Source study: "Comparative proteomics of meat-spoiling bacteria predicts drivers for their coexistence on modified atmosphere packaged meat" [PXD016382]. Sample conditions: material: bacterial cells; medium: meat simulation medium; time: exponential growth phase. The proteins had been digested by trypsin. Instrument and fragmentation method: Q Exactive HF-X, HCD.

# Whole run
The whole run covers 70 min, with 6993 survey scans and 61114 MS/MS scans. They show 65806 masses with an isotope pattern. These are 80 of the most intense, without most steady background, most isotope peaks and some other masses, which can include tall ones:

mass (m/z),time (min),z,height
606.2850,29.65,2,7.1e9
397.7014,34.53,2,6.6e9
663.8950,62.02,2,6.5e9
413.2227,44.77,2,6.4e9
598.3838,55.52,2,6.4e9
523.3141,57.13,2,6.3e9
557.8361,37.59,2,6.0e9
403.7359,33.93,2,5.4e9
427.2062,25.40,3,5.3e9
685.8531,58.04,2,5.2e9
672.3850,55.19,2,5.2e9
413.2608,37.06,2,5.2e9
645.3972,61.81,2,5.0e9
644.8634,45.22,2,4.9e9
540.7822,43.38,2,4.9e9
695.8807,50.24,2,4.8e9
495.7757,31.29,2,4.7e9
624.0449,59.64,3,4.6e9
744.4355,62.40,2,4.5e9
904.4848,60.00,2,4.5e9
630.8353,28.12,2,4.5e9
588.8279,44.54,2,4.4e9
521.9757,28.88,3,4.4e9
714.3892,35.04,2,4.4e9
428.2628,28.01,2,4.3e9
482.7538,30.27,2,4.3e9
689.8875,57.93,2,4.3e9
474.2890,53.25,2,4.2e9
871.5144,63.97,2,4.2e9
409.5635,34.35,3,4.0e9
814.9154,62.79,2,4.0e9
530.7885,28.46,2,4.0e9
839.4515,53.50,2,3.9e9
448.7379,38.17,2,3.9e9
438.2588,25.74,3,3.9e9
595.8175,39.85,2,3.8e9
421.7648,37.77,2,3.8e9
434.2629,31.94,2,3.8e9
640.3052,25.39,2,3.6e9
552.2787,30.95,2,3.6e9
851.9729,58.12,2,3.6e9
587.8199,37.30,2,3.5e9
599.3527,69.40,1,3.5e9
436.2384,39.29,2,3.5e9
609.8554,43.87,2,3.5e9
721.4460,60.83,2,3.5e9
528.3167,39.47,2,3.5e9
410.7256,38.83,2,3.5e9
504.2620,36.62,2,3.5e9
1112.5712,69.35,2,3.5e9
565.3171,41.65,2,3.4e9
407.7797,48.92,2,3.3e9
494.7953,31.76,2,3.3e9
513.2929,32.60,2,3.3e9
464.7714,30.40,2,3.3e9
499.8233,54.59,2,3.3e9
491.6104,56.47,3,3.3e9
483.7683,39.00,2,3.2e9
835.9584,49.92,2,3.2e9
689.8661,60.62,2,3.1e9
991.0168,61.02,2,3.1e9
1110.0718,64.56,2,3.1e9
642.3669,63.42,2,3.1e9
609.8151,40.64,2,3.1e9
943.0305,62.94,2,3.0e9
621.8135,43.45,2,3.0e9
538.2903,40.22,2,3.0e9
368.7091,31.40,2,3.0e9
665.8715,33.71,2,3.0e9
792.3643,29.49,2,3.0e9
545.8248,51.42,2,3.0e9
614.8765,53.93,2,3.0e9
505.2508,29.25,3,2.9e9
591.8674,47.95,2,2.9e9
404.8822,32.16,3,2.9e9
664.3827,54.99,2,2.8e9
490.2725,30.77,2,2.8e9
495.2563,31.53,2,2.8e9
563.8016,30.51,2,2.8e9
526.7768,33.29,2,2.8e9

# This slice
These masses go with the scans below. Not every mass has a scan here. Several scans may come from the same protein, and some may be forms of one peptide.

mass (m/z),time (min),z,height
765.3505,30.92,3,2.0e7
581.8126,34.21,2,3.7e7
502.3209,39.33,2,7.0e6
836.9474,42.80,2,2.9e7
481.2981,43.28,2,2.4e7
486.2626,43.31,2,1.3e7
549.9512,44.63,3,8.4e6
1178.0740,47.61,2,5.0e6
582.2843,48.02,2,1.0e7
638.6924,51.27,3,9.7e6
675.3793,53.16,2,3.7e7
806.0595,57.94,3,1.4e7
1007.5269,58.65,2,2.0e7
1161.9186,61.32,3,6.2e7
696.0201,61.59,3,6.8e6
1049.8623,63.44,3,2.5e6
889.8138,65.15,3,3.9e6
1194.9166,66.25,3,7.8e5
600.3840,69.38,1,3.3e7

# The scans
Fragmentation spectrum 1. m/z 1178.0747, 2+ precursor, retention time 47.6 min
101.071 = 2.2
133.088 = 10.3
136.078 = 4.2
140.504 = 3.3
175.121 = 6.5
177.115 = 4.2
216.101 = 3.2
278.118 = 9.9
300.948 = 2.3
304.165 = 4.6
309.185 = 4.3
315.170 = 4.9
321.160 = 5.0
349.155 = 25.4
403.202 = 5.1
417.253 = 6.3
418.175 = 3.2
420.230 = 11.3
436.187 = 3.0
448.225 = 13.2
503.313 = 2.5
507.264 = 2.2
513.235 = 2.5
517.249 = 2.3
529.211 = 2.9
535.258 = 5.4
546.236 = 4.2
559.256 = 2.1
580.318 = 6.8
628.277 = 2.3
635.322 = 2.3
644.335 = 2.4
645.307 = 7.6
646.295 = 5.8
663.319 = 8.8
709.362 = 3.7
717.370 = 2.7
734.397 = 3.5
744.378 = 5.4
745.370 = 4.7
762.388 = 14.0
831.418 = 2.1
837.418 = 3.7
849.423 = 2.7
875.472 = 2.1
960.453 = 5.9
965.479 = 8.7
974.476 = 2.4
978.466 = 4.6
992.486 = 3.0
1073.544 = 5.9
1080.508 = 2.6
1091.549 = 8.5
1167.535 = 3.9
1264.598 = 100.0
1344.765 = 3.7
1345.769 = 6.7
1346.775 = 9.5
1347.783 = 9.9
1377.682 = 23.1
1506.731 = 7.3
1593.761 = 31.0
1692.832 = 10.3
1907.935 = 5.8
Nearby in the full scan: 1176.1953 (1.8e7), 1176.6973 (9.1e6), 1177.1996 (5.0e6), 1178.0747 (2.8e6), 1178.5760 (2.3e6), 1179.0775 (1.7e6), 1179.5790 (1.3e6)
Peak labels:
  1264.598 y(10)
  1593.761 y(13)
  349.155 b(4)
  1377.682 y(11)
  762.388 b(8)
  448.225 b(5)
  420.230 a(5)
  1692.832 y(14)
  278.118 b(3)
  663.319 b(7)
  965.479 y(7)
  1091.549 b(11)
  645.307 b(7)-H2O
  1506.731 y(12)
  580.318 y(4)
  175.121 y(1)
  417.253 y(3)
  960.453 b(10)-H2O
  1073.544 b(11)-H2O
  646.295 b(7)-NH3
  1907.935 y(16)
  744.378 b(8)-H2O
  535.258 b(6)
  321.160 a(4)
  315.170 internal VSQ
  304.165 y(2)
  978.466 b(10)
  136.078 immonium Y
  1167.535 y(9)
  709.362 y(5)
  837.418 y(6)
  734.397 a(8)
  216.101 internal SQ
  849.423 b(9)
  1080.508 y(8)
  635.322 a(7)
  517.249 b(6)-H2O
  507.264 a(6)
  101.071 immonium Q
  831.418 b(9)-H2O
Rank 1: GGYAVSQVSELPSDQQEYLER
Probability correct: 99%

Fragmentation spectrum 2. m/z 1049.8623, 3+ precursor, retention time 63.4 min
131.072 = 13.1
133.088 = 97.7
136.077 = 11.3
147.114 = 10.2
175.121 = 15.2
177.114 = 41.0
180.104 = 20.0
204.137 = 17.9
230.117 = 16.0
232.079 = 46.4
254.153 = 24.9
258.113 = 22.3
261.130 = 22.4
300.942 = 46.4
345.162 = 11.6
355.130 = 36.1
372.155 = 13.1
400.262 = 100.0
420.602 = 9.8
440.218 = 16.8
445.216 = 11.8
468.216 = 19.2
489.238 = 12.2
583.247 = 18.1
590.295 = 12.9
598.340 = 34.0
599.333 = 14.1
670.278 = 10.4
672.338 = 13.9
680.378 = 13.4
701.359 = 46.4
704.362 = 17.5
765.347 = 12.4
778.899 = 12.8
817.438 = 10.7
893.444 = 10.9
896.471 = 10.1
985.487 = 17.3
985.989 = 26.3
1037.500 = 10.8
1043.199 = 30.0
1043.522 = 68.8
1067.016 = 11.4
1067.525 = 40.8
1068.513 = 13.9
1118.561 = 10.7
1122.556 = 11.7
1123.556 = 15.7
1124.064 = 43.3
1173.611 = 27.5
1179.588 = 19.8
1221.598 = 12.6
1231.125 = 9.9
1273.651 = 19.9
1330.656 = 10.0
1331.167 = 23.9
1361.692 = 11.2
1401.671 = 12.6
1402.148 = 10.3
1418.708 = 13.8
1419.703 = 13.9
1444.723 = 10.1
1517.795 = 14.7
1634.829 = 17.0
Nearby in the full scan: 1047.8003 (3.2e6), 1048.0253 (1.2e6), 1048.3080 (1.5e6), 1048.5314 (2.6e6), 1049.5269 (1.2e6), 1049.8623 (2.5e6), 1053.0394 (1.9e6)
Peak labels:
  701.359 y(13)-NH3++
  1124.064 y(20)++ 13C
  1067.525 y(19)++ 13C
  355.130 b(3)-NH3
  1043.199 precursor-NH3+++
  1173.611 y(10)-NH3
  985.989 y(18)++ 13C
  1331.167 y(24)++ 13C
  258.113 b(2)
  468.216 b(4)-NH3
  583.247 b(5)-NH3
  985.487 y(18)++
  230.117 a(2)
  1123.556 y(20)++
  175.121 y(1)
  672.338 y(12)-H2O++
  1419.703 y(13) 13C
  1418.708 y(13)
  680.378 y(6)
  372.155 b(3)
  1401.671 y(13)-NH3
  1067.016 y(19)++
  136.077 immonium Y
  1361.692 y(12)
  670.278 b(6)-NH3
  1330.656 y(24)++
Rank 1: QENLDSLVIYGDLEHGGNFSYLTGFVTR picked at isotope +3
Probability correct: 55%
Close rivals: QENLDSLVIYGDLEHGGN[Deamidated]FSYLTGFVTR picked at isotope +2 (30%)
The extra dalton could be deamidation or an isotope peak.

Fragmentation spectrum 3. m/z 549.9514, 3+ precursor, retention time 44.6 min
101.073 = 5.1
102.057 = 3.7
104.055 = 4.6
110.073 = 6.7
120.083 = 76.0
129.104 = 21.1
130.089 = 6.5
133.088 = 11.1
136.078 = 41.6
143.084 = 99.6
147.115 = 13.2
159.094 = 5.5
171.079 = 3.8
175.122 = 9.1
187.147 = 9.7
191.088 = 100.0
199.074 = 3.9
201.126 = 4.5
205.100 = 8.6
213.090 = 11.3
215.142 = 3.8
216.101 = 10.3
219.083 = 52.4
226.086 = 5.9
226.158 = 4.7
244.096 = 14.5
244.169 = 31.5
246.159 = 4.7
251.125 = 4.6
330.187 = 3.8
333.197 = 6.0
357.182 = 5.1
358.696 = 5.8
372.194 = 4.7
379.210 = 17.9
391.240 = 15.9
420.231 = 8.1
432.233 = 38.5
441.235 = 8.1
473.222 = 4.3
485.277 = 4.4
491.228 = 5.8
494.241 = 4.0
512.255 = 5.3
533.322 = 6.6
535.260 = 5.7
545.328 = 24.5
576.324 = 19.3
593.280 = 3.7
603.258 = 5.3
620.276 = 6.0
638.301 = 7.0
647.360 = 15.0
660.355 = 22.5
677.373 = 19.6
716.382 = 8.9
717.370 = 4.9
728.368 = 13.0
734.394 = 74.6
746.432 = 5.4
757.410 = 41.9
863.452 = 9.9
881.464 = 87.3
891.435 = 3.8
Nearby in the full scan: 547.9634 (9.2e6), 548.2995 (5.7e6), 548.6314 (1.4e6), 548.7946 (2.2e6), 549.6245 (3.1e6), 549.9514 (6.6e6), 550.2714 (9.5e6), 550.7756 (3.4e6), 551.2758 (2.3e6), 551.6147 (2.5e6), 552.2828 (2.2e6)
Peak labels:
  757.410 y(6)
  136.078 immonium Y
  545.328 y(4)
  660.355 y(5)
  379.210 y(6)++
  244.096 b(2)
  728.368 b(6)
  216.101 a(2)
  175.122 y(1)
  226.086 b(2)-H2O
  535.260 internal KQDY
  159.094 immonium W
  512.255 internal PDLW
  101.073 immonium Q
  357.182 b(3)
  246.159 y(2)
  372.194 internal KQD
  485.277 b(4)
  891.435 b(7)
  102.057 immonium E
Rank 1: NEIKQDYPDLWAR
Probability correct: 99%

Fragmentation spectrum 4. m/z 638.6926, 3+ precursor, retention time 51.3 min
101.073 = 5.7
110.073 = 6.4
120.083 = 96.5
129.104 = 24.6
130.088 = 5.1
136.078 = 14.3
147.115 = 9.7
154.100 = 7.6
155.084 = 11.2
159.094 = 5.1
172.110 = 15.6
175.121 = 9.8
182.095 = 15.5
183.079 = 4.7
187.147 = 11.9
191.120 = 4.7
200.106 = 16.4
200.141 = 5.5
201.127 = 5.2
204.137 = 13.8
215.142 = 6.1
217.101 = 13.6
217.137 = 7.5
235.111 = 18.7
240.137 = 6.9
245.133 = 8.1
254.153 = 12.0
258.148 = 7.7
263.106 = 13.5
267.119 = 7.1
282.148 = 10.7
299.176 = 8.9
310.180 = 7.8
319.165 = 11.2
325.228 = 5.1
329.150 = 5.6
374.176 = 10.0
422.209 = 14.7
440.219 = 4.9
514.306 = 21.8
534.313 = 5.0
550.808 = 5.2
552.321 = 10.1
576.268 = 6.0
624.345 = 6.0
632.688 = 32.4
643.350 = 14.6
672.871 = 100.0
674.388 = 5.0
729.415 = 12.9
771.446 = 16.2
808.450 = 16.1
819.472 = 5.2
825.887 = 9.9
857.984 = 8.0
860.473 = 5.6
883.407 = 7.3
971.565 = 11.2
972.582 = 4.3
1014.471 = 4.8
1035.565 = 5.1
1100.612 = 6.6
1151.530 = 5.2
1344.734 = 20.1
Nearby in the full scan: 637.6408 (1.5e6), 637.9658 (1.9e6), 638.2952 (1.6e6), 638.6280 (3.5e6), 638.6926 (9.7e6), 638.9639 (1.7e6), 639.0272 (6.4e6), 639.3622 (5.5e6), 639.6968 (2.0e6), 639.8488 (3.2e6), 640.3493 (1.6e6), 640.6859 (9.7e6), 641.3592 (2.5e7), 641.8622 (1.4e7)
Peak labels:
  672.871 y(11)++
  120.083 immonium F
  632.688 precursor-H2O+++
  514.306 y(4)
  1344.734 y(11)
  200.106 b(2)
  771.446 y(6)
  808.450 y(14)++
  172.110 a(2)
  182.095 b(2)-H2O
  643.350 y(5)
  729.415 y(12)++
  187.147 internal TI-CO
  971.565 y(8)
  282.148 b(3)-NH3
  552.321 b(6)-H2O
  374.176 internal PFE
  175.121 y(1)
  299.176 b(3)
  245.133 internal PF
  857.984 y(15)++
  258.148 internal KE
  217.137 internal PF-CO
  240.137 internal KE-H2O
  1100.612 y(9)
  215.142 internal TI
  624.345 y(10)++
  101.073 a(1)
  201.127 internal SL
  550.808 y(9)++
  440.219 b(5)-NH3
  183.079 b(2)-NH3
Rank 1: QAVGTIPFESLKEPLER
Probability correct: 99%

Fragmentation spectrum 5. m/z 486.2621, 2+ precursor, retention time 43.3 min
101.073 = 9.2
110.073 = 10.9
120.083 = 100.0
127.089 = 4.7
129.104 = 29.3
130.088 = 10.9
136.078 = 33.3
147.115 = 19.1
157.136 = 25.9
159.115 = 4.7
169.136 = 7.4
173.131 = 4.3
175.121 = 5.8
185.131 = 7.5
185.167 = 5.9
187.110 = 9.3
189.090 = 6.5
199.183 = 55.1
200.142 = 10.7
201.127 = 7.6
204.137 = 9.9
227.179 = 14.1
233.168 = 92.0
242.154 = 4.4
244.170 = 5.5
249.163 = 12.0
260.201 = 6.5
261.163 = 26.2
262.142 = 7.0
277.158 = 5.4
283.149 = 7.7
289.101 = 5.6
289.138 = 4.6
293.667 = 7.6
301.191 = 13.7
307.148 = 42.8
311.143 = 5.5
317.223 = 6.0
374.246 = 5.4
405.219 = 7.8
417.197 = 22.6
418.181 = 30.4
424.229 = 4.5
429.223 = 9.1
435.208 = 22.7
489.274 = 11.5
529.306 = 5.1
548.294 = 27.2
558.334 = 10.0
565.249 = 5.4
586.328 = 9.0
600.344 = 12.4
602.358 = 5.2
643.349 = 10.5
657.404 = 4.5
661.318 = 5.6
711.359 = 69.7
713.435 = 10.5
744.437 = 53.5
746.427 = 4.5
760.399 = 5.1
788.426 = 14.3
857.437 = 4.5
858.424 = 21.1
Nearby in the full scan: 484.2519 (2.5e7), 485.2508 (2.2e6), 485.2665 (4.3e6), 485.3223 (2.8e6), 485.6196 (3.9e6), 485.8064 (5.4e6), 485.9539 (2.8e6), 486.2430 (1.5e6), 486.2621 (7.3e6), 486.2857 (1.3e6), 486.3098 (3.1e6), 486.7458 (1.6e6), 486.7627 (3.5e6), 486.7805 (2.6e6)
Peak labels:
  120.083 immonium F
  233.168 a(2)
  711.359 y(5)
  307.148 y(2)
  136.078 immonium Y
  418.181 y(3)-NH3
  129.104 y(1)-H2O
  548.294 y(4)
  261.163 b(2)
  435.208 y(3)
  417.197 y(3)-H2O
  858.424 y(6)
  147.115 y(1)
  249.163 internal YI-CO
  130.088 y(1)-NH3
  101.073 immonium Q
  405.219 internal YIQ
  283.149 internal FY-CO
  289.101 internal QC[Carbamidomethyl]
  311.143 internal FY
  565.249 internal YIQC[Carbamidomethyl]
  277.158 internal YI
  289.138 y(2)-H2O
  424.229 b(3)
  242.154 internal IQ
Rank 1: LFYIQC[Carbamidomethyl]K
Probability correct: 99%

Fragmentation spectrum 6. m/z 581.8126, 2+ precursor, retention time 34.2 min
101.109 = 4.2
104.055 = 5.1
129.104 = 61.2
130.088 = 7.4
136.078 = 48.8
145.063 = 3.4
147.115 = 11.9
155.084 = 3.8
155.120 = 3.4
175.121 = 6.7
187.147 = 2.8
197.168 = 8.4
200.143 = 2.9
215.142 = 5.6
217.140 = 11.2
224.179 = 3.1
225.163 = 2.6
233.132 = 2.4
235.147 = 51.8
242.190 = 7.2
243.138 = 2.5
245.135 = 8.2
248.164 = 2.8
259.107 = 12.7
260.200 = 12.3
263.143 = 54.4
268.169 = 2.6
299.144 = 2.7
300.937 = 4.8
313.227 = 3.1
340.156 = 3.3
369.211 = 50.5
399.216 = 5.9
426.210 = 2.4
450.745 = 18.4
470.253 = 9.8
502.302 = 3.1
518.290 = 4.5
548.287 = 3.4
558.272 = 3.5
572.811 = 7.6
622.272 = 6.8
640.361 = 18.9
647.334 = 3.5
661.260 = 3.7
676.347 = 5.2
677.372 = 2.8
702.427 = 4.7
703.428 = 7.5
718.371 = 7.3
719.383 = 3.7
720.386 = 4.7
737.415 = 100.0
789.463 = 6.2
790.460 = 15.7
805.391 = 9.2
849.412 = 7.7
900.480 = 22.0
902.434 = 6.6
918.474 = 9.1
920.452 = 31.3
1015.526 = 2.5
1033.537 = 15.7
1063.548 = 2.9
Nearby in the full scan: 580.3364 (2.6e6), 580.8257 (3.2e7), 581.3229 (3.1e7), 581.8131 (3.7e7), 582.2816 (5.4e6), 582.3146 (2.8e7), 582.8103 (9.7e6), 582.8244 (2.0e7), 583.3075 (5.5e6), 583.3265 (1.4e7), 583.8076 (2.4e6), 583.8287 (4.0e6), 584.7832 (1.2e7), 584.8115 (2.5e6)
Peak labels:
  737.415 y(7)
  263.143 b(2)
  235.147 a(2)
  369.211 y(7)++
  136.078 immonium Y
  900.480 y(8)
  640.361 y(6)
  450.745 y(8)++
  470.253 y(4)
  572.811 precursor-H2O++
  175.121 y(1)
  399.216 y(3)
  720.386 y(7)-NH3
  155.084 internal PG
  1063.548 y(9)
  268.169 internal PGL
  426.210 b(3)
Rank 1: VYYPGLASHR
Probability correct: 99%

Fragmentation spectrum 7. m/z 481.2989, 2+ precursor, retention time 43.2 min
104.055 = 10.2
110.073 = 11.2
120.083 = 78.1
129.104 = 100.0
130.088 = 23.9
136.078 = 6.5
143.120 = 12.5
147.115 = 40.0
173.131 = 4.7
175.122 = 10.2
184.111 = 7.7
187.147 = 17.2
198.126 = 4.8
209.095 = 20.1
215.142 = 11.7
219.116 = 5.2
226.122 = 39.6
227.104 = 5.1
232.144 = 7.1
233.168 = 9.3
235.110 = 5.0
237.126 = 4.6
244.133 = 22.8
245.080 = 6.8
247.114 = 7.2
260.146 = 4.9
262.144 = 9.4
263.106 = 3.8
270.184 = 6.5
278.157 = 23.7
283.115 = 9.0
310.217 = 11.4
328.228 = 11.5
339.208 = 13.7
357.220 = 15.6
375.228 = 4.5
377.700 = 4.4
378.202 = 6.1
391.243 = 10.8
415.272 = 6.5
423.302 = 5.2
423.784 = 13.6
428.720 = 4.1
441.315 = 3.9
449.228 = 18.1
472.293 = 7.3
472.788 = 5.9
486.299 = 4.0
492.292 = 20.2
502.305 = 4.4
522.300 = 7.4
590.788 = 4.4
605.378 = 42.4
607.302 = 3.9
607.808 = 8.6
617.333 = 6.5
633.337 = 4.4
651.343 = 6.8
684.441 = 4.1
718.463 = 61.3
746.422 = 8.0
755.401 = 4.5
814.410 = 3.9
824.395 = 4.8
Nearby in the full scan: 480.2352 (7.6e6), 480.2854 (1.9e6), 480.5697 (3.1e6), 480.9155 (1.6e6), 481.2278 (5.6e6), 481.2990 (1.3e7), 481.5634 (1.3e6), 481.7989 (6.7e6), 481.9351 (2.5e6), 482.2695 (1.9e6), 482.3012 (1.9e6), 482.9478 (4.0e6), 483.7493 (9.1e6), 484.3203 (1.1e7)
Peak labels:
  129.104 y(1)-H2O
  718.463 y(6)
  605.378 y(5)
  147.115 y(1)
  226.122 b(2)-H2O
  130.088 y(1)-NH3
  278.157 y(2)
  244.133 b(2)
  492.292 y(4)
  187.147 internal LT-CO
  357.220 b(3)
  339.208 b(3)-H2O
  423.784 y(7)++
  215.142 internal LT
  328.228 internal LLT
  310.217 internal LLT-H2O
  391.243 y(3)
  104.055 immonium M
  472.293 precursor-H2O++
  415.272 y(7)-NH3++
  472.788 precursor-NH3++
  227.104 b(2)-NH3
  260.146 y(2)-H2O
  684.441 b(6)
  441.315 internal LLTL
Rank 1: DKLLTLMK
Probability correct: 99%
Likely interfering peptide: M[Oxidation]YEFLDK, 2+, precursor 481.23. Ions: y(2) 262.144, y(3) 375.228, y(4) 522.300, y(5) 651.343, y(6) 814.410

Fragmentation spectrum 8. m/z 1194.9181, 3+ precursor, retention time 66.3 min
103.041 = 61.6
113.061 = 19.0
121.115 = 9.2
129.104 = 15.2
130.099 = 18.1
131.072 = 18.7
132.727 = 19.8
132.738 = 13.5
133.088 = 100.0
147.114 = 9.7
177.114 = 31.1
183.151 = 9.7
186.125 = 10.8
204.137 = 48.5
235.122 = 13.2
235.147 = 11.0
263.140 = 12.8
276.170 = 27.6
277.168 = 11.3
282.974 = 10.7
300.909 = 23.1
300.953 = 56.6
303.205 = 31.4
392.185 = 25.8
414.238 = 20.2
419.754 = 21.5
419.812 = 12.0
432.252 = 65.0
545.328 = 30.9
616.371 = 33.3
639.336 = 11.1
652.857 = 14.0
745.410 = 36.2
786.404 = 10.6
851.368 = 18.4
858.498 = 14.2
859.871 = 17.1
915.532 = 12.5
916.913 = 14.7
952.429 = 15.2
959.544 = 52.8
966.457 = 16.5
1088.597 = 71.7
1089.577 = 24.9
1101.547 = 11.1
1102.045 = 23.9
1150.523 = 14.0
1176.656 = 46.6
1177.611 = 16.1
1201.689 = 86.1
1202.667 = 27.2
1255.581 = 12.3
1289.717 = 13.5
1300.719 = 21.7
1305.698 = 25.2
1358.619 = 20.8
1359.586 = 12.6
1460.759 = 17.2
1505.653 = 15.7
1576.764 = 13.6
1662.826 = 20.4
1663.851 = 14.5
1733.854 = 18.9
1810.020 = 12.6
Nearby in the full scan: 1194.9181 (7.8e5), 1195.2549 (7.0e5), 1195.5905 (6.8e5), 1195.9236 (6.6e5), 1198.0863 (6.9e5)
Peak labels:
  1201.689 y(11)
  1088.597 y(10)
  432.252 y(4)
  959.544 y(9)
  204.137 y(2)
  745.410 y(7)
  616.371 y(6)
  303.205 y(3)
  545.328 y(5)
  1300.719 y(12)
  1358.619 b(12)
  1662.826 y(15)
  414.238 y(4)-H2O
  1733.854 y(16)
  1460.759 y(13)
  859.871 b(16)-H2O++
  1505.653 b(13)
  129.104 y(1)-H2O
  952.429 b(18)-NH3++
  916.913 b(17)-NH3++
  858.498 y(8)
  1576.764 y(29)++
  186.125 y(2)-H2O
  147.114 y(1)
Rank 1: TTNNANEIAHYEFGSSLASDC[Carbamidomethyl]VLETIEAIEVGK
Probability correct: 99%

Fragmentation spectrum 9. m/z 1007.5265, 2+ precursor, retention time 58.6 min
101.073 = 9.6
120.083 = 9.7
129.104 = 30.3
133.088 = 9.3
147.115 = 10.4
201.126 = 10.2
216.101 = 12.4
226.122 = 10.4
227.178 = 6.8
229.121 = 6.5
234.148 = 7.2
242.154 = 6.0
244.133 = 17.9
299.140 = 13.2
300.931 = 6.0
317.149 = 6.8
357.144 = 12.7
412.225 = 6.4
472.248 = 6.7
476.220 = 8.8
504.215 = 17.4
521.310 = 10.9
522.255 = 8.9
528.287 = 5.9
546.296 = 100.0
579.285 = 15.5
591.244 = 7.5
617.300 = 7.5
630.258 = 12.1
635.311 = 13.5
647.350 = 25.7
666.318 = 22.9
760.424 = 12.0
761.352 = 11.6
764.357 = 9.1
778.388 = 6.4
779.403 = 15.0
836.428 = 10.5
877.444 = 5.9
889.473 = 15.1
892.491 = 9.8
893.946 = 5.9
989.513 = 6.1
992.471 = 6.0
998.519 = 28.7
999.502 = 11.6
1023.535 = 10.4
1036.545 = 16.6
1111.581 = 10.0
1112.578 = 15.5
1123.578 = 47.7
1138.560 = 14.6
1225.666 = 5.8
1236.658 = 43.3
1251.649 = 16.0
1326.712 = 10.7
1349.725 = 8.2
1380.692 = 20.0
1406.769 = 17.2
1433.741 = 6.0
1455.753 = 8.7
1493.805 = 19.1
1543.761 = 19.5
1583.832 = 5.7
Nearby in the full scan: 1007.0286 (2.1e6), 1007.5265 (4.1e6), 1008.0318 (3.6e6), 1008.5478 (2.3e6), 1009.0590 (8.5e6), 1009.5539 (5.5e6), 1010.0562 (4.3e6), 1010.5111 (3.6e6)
Peak labels:
  546.296 y(6)
  1123.578 y(11)
  1236.658 y(12)
  129.104 y(1)-H2O
  998.519 precursor-H2O++
  647.350 y(7)
  1493.805 y(15)
  504.215 b(5)-NH3
  1406.769 y(14)
  1036.545 y(10)
  889.473 y(9)
  299.140 b(3)-H2O
  357.144 b(4)-NH3
  216.101 b(2)
  760.424 y(8)
  761.352 b(8)-NH3
  147.115 y(1)
  201.126 y(2)-NH3
  120.083 immonium F
  101.073 a(1)
  591.244 b(6)-NH3
  227.178 internal II
  317.149 b(3)
  778.388 b(8)
  528.287 y(6)-H2O
Rank 1: QSTGFSGIISFELTPGSSAK
Probability correct: 99%
Likely interfering peptide: DLDKYELDMLLSGPYDK, 2+, precursor 1008.00. Ions: b(2) 229.121, b(4) 472.248, y(5) 579.285, b(5) 635.311, y(6) 666.318, b(6) 764.357, y(7) 779.403, b(7) 877.444, y(8) 892.491, b(8) 992.471, y(9) 1023.535, y(10) 1138.560, y(11) 1251.649, y(12) 1380.692, y(13) 1543.761

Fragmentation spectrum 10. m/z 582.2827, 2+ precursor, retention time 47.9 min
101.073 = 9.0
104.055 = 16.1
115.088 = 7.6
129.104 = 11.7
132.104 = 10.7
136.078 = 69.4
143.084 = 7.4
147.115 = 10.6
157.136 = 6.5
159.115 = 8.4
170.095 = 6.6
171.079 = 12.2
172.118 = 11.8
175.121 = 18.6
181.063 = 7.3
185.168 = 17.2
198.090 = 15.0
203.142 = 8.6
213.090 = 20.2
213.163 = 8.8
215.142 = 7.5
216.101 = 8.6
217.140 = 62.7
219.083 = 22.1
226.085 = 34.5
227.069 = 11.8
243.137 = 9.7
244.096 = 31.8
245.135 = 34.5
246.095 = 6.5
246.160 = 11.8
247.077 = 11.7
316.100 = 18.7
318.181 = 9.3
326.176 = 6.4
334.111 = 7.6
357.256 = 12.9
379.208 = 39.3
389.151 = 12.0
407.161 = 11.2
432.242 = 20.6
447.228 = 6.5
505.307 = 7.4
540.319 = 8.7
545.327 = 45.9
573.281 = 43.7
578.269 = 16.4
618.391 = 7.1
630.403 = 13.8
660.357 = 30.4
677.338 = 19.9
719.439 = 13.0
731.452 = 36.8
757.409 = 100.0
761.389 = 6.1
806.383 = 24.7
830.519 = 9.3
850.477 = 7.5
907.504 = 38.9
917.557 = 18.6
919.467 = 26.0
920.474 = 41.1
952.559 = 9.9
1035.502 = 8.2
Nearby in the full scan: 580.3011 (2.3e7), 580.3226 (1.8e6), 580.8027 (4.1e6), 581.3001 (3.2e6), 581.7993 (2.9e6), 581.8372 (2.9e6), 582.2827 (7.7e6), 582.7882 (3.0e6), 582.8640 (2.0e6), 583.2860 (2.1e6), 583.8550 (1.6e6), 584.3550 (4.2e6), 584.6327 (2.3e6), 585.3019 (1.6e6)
Relative to scan 3, this peptide measures about 484.28 Da lighter. Recurring here: that scan's y(1), y(2), y(4), y(5), y(6) and y(6)++. Shifted by that mass: scan 3's b(7) to 407.161 (b(3) here).
Peak labels:
  757.409 y(6)
  136.078 immonium Y
  545.327 y(4)
  573.281 precursor-H2O++
  920.474 y(7)
  379.208 y(6)++
  226.085 b(2)-H2O
  244.096 b(2)
  660.357 y(5)
  432.242 y(3)
  213.090 internal PD
  175.121 y(1)
  389.151 b(3)-H2O
  246.160 y(2)
  227.069 b(2)-NH3
  407.161 b(3)
  101.073 a(1)
  216.101 a(2)
  1035.502 y(8)
  326.176 internal PDL
Rank 1: QDYPDLWAR
Probability correct: 90%
Likely interfering peptide: MLIEVMENGK, 2+, precursor 582.30. Ions: y(1) 147.115, b(2) 245.135, y(3) 318.181, y(4) 447.228, y(5) 578.269, y(6) 677.338, y(7) 806.383, y(8) 919.467

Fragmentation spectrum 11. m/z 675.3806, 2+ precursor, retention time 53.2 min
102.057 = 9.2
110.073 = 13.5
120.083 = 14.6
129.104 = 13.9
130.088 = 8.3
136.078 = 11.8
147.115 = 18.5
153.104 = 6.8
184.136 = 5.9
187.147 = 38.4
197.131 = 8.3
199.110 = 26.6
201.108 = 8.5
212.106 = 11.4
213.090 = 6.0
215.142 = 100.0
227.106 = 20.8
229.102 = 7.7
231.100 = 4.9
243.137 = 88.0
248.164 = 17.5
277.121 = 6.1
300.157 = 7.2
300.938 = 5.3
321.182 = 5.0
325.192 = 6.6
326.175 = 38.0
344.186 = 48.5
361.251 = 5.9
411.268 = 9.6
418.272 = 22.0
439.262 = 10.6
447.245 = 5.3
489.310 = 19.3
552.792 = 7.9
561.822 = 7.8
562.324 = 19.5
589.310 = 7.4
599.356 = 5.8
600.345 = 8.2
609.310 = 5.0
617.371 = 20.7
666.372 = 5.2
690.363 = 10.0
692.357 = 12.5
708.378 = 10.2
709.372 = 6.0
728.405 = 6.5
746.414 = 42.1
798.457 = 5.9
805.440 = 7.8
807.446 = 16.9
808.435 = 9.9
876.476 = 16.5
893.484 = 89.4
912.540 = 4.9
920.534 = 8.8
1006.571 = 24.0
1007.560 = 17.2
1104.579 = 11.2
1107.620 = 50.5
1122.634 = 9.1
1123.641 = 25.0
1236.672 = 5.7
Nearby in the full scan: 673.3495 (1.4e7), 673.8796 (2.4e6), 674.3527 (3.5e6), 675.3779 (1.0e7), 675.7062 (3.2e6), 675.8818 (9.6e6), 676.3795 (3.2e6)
Peak labels:
  215.142 a(2)
  893.484 y(8)
  243.137 b(2)
  1107.620 y(10)
  344.186 b(3)
  746.414 y(7)
  326.175 b(3)-H2O
  1006.571 y(9)
  418.272 y(4)
  617.371 y(6)
  489.310 y(5)
  147.115 y(1)
  248.164 y(2)
  120.083 immonium F
  129.104 y(1)-H2O
  439.262 b(4)-H2O
  102.057 immonium E
  130.088 y(1)-NH3
  600.345 y(6)-NH3
  728.405 y(7)-H2O
  277.121 internal FE
  213.090 internal ET-H2O
  361.251 y(3)
  599.356 y(6)-H2O
  1236.672 y(11)
  447.245 y(8)++
  666.372 precursor-H2O++
  231.100 internal ET
Rank 1: LETLFEQAGLTK
Probability correct: 99%
Likely interfering peptide: EIHQTVVLPMALSESEIK, 3+, precursor 675.37. Ions: b(5) 609.310, y(6) 692.357, b(6) 708.378, y(7) 805.440, b(7) 807.446, y(8) 876.476, b(8) 920.534, y(10) 1104.579

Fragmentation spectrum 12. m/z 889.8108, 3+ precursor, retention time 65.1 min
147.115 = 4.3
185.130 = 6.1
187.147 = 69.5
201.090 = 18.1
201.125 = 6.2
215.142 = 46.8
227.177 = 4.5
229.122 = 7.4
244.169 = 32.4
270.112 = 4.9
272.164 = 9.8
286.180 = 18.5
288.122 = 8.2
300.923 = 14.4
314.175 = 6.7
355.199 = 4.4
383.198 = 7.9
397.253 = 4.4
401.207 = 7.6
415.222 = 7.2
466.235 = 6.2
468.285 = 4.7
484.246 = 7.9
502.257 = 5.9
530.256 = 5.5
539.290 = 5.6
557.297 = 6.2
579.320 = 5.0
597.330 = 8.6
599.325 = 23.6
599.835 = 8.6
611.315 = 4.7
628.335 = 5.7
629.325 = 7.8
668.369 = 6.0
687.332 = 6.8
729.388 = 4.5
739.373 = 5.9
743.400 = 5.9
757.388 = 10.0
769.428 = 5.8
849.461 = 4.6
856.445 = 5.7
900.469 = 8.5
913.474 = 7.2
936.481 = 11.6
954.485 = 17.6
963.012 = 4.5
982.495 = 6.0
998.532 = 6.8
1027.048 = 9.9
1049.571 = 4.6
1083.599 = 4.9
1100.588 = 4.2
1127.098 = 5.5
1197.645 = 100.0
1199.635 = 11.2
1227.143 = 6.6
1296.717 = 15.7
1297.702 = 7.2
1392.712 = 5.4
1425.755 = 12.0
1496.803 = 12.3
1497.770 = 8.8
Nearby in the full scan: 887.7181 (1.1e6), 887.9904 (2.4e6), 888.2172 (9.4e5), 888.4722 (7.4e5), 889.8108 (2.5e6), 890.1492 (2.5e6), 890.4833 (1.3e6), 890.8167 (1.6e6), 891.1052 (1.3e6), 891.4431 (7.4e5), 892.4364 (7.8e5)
Peak labels:
  1197.645 y(11)
  187.147 a(2)
  215.142 b(2)
  244.169 y(2)
  599.325 y(11)++
  286.180 b(3)
  201.090 internal AE
  1296.717 y(12)
  1496.803 y(14)
  1425.755 y(13)
  1027.048 y(20)++
  272.164 internal SLA
  597.330 b(6)-H2O
  900.469 y(8)
  288.122 internal AES
  484.246 b(5)-H2O
  401.207 internal LAES
  229.122 internal VE
  913.474 y(17)++
  415.222 b(4)
  998.532 y(19)++
  314.175 internal LAE
  1227.143 y(24)++
  201.125 internal SL
  185.130 internal LA
  668.369 y(6)
  743.400 b(8)
  502.257 b(5)
  769.428 y(7)
  1127.098 y(22)++
  1083.599 y(21)++
  270.112 internal AES-H2O
  963.012 y(18)++
  147.115 y(1)
  1100.588 y(10)
Rank 1: TLAESLGAVESLAEVPSIMTHSSIPK
Probability correct: 99%

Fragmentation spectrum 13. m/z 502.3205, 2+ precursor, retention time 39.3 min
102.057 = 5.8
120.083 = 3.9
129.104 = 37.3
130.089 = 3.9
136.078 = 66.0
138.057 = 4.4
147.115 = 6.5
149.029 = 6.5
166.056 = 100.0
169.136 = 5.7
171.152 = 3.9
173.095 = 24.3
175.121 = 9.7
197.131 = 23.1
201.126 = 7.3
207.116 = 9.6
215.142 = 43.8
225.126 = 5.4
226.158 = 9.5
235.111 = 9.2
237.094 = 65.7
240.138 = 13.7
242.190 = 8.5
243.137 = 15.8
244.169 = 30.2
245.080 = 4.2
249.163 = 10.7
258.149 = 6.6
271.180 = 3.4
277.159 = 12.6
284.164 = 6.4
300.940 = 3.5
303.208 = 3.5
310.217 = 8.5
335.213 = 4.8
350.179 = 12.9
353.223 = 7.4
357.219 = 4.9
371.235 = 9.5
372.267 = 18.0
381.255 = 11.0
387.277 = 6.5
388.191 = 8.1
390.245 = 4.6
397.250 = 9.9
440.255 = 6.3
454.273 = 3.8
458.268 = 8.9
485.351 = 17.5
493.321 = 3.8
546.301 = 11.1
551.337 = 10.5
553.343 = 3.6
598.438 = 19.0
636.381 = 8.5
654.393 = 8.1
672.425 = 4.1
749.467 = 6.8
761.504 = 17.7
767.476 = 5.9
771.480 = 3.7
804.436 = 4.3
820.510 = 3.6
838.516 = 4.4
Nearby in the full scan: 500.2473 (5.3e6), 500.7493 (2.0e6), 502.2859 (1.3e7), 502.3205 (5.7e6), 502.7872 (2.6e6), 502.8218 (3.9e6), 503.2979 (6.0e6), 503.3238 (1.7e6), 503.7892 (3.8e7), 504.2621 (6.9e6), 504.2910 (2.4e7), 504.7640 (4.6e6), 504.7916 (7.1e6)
Peak labels:
  136.078 immonium Y
  215.142 a(2)
  129.104 y(1)-H2O
  244.169 y(2)
  598.438 y(5)
  372.267 y(3)
  761.504 y(6)
  485.351 y(4)
  243.137 b(2)
  381.255 y(6)++
  226.158 y(2)-H2O
  388.191 b(3)-H2O
  147.115 y(1)
  102.057 a(1)
  225.126 b(2)-H2O
  390.245 internal LYL
  130.089 y(1)-NH3
Rank 1: ELYLIKPK
Probability correct: 99%

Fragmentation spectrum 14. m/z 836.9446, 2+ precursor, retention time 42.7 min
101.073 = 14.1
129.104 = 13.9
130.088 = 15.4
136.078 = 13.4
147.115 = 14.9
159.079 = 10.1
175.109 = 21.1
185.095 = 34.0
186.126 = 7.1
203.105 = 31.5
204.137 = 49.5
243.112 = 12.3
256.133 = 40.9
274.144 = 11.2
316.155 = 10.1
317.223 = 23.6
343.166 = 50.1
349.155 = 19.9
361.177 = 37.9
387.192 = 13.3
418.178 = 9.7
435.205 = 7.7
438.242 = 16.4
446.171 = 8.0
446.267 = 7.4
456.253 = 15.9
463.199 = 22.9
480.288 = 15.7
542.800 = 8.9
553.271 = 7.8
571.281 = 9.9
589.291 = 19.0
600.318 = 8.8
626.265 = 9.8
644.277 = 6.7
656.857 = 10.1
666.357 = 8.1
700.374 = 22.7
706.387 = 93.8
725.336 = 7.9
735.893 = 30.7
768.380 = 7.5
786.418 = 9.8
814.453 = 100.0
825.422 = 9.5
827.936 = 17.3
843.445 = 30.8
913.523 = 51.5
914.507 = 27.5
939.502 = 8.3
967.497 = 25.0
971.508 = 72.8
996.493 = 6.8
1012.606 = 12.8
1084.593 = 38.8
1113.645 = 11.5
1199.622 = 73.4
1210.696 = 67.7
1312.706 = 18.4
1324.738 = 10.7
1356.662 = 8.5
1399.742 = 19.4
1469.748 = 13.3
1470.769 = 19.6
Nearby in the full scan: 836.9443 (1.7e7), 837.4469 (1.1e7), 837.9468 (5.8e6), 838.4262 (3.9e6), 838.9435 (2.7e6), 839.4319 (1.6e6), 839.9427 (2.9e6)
Peak labels:
  814.453 y(8)
  1210.696 y(12)
  913.523 y(9)
  463.199 b(4)
  700.374 y(7)-NH3
  349.155 b(3)
  1312.706 b(13)
  827.936 precursor-H2O++
  101.073 immonium Q
  136.078 immonium Y
  1113.645 y(11)
  1324.738 y(13)
  446.171 b(4)-NH3
  435.205 a(4)
  644.277 b(6)-NH3
Rank 1: YGQNPTVVPIAATGER
Probability correct: 90%

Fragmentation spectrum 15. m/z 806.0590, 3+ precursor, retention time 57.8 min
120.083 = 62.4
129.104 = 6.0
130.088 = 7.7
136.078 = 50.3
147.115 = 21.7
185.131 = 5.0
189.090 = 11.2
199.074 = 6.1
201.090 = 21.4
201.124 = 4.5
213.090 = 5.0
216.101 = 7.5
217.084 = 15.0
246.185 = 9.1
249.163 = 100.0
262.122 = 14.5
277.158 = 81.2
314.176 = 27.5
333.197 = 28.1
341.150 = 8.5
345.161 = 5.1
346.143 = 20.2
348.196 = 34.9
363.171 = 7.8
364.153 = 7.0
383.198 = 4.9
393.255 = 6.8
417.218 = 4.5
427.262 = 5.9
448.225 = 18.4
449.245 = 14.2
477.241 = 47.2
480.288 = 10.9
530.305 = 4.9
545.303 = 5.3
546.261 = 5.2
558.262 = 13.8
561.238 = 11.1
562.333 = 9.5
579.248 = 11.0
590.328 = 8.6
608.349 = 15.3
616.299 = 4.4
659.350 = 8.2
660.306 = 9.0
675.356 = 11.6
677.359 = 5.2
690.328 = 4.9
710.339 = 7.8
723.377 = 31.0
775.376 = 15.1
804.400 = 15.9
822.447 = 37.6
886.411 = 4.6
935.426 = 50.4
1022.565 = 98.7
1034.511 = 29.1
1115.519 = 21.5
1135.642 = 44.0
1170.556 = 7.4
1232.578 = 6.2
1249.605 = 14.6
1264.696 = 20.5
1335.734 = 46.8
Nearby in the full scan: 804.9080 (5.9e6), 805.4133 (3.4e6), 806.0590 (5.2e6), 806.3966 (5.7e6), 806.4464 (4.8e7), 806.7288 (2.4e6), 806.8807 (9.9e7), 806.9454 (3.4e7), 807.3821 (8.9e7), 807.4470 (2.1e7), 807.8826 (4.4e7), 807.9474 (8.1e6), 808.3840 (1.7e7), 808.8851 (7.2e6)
Peak labels:
  120.083 immonium F
  147.115 y(1)
  1115.519 y(10)
  775.376 y(7)
  558.262 y(10)++
  246.185 y(2)
  660.306 y(6)-H2O
  710.339 b(6)
  130.088 y(1)-NH3
  1170.556 b(10)-H2O
  129.104 y(1)-H2O
  886.411 y(8)-NH3
Rank 1: ADLIHC[Carbamidomethyl]PFFSLPDQPMDGEVK
Probability correct: 90%
Likely interfering peptide: YLAEISLVDQSFVK, 2+, precursor 806.44. Ions: b(2) 277.158, b(3) 348.196, y(3) 393.255, b(4) 477.241, y(4) 480.288, b(5) 590.328, y(5) 608.349, b(6) 677.359, y(6) 723.377, y(7) 822.447, y(9) 1022.565, y(11) 1264.696, y(12) 1335.734

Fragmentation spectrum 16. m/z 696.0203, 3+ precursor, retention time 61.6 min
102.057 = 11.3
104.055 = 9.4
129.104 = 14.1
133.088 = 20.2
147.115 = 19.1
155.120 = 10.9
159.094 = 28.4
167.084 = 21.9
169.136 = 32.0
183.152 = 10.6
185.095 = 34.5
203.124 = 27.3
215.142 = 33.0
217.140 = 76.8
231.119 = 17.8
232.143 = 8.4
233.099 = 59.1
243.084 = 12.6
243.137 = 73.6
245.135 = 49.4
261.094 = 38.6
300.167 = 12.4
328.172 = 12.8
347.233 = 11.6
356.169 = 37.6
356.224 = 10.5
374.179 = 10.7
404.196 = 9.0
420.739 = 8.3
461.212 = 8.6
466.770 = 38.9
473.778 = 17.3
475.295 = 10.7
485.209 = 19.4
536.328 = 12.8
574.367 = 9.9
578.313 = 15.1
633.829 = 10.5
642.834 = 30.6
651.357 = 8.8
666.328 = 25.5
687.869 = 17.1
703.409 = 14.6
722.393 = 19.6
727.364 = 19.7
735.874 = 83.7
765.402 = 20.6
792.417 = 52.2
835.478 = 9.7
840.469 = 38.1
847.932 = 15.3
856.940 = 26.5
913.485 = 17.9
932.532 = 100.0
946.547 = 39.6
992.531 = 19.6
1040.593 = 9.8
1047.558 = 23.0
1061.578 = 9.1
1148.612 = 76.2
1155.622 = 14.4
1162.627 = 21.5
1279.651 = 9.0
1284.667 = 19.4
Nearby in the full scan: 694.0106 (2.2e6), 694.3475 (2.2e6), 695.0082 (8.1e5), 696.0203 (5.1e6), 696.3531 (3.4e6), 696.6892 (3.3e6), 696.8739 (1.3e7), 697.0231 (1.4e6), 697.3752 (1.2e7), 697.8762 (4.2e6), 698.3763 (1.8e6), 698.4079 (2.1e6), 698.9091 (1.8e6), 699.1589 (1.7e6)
Peak labels:
  735.874 y(12)++
  217.140 internal ML-CO
  243.137 internal LE
  233.099 a(2)
  792.417 y(13)++
  245.135 internal ML
  261.094 b(2)
  840.469 y(7)
  356.169 b(3)-H2O
  215.142 internal LE-CO
  642.834 y(11)++
  159.094 immonium W
  856.940 y(14)++
  727.364 y(12)-NH3++
  485.209 b(4)-H2O
  1284.667 y(11)
  147.115 y(1)
  913.485 y(15)++
  847.932 y(14)-H2O++
  578.313 y(10)++
  703.409 y(6)
  1155.622 y(10)
  129.104 y(1)-H2O
  243.084 b(2)-H2O
  347.233 y(3)
  102.057 a(1)
  374.179 b(3)
  475.295 y(4)
  356.224 internal LEL
  633.829 y(11)-H2O++
  574.367 y(5)
  1040.593 y(9)
  104.055 immonium M
  420.739 y(7)++
Rank 1: EMLELWEDSIHEVQSLK
Probability correct: 99%

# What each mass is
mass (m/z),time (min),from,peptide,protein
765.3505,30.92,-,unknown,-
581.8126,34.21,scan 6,VYYPGLASHR,Cystathionine beta-lyase (A0A7Z8CZS8)
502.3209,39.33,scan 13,ELYLIKPK,LysR family transcriptional regulator (A0A2R8A290)
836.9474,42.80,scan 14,YGQNPTVVPIAATGER,Xaa-Pro aminopeptidase (A0A7Z8G4V0)
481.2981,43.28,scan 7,DKLLTLMK,Xaa-Pro aminopeptidase (A0A7Z8G4V0)
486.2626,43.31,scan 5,LFYIQC[Carbamidomethyl]K,LysR family transcriptional regulator (A0A2R8A290)
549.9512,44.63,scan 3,NEIKQDYPDLWAR,Xaa-Pro aminopeptidase (A0A7Z8G4V0)
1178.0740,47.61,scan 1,GGYAVSQVSELPSDQQEYLER,Xaa-Pro aminopeptidase (A0A7Z8G4V0)
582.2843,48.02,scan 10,QDYPDLWAR,Xaa-Pro aminopeptidase (A0A7Z8G4V0)
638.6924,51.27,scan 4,QAVGTIPFESLKEPLER,LysR family transcriptional regulator (A0A2R8A290)
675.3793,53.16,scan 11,LETLFEQAGLTK,Xaa-Pro aminopeptidase (A0A7Z8G4V0)
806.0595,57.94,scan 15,ADLIHC[Carbamidomethyl]PFFSLPDQPMDGEVK,Xaa-Pro aminopeptidase (A0A7Z8G4V0)
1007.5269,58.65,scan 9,QSTGFSGIISFELTPGSSAK,Cystathionine beta-lyase (A0A7Z8CZS8)
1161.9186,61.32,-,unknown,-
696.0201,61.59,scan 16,EMLELWEDSIHEVQSLK,LysR family transcriptional regulator (A0A2R8A290)
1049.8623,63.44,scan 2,QENLDSLVIYGDLEHGGNFSYLTGFVTR picked at isotope +3 (uncertain),Xaa-Pro aminopeptidase (A0A7Z8G4V0)
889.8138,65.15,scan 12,TLAESLGAVESLAEVPSIMTHSSIPK,Cystathionine beta-lyase (A0A7Z8CZS8)
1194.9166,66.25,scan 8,TTNNANEIAHYEFGSSLASDC[Carbamidomethyl]VLETIEAIEVGK,Xaa-Pro aminopeptidase (A0A7Z8G4V0)
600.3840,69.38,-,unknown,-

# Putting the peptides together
- Scans 1, 2, 3, 7, 8, 10, 11, 14 and 15: 9 peptides of Xaa-Pro aminopeptidase (CKN69_05465, A0A7Z8G4V0). These scans cover residues 21-56, 89-121, 179-211, 223-238, 271-291 and 392-404 of its 451 residues.
- Scans 4, 5, 13 and 16: 4 peptides of LysR family transcriptional regulator (CKN69_12705, A0A2R8A290). These scans cover residues 83-106 and 248-272 of its 291 residues.
- Scans 6, 9 and 12: 3 peptides of Cystathionine beta-lyase (CKN69_02740, A0A7Z8CZS8). These scans cover residues 272-281, 289-308 and 318-343 of its 381 residues.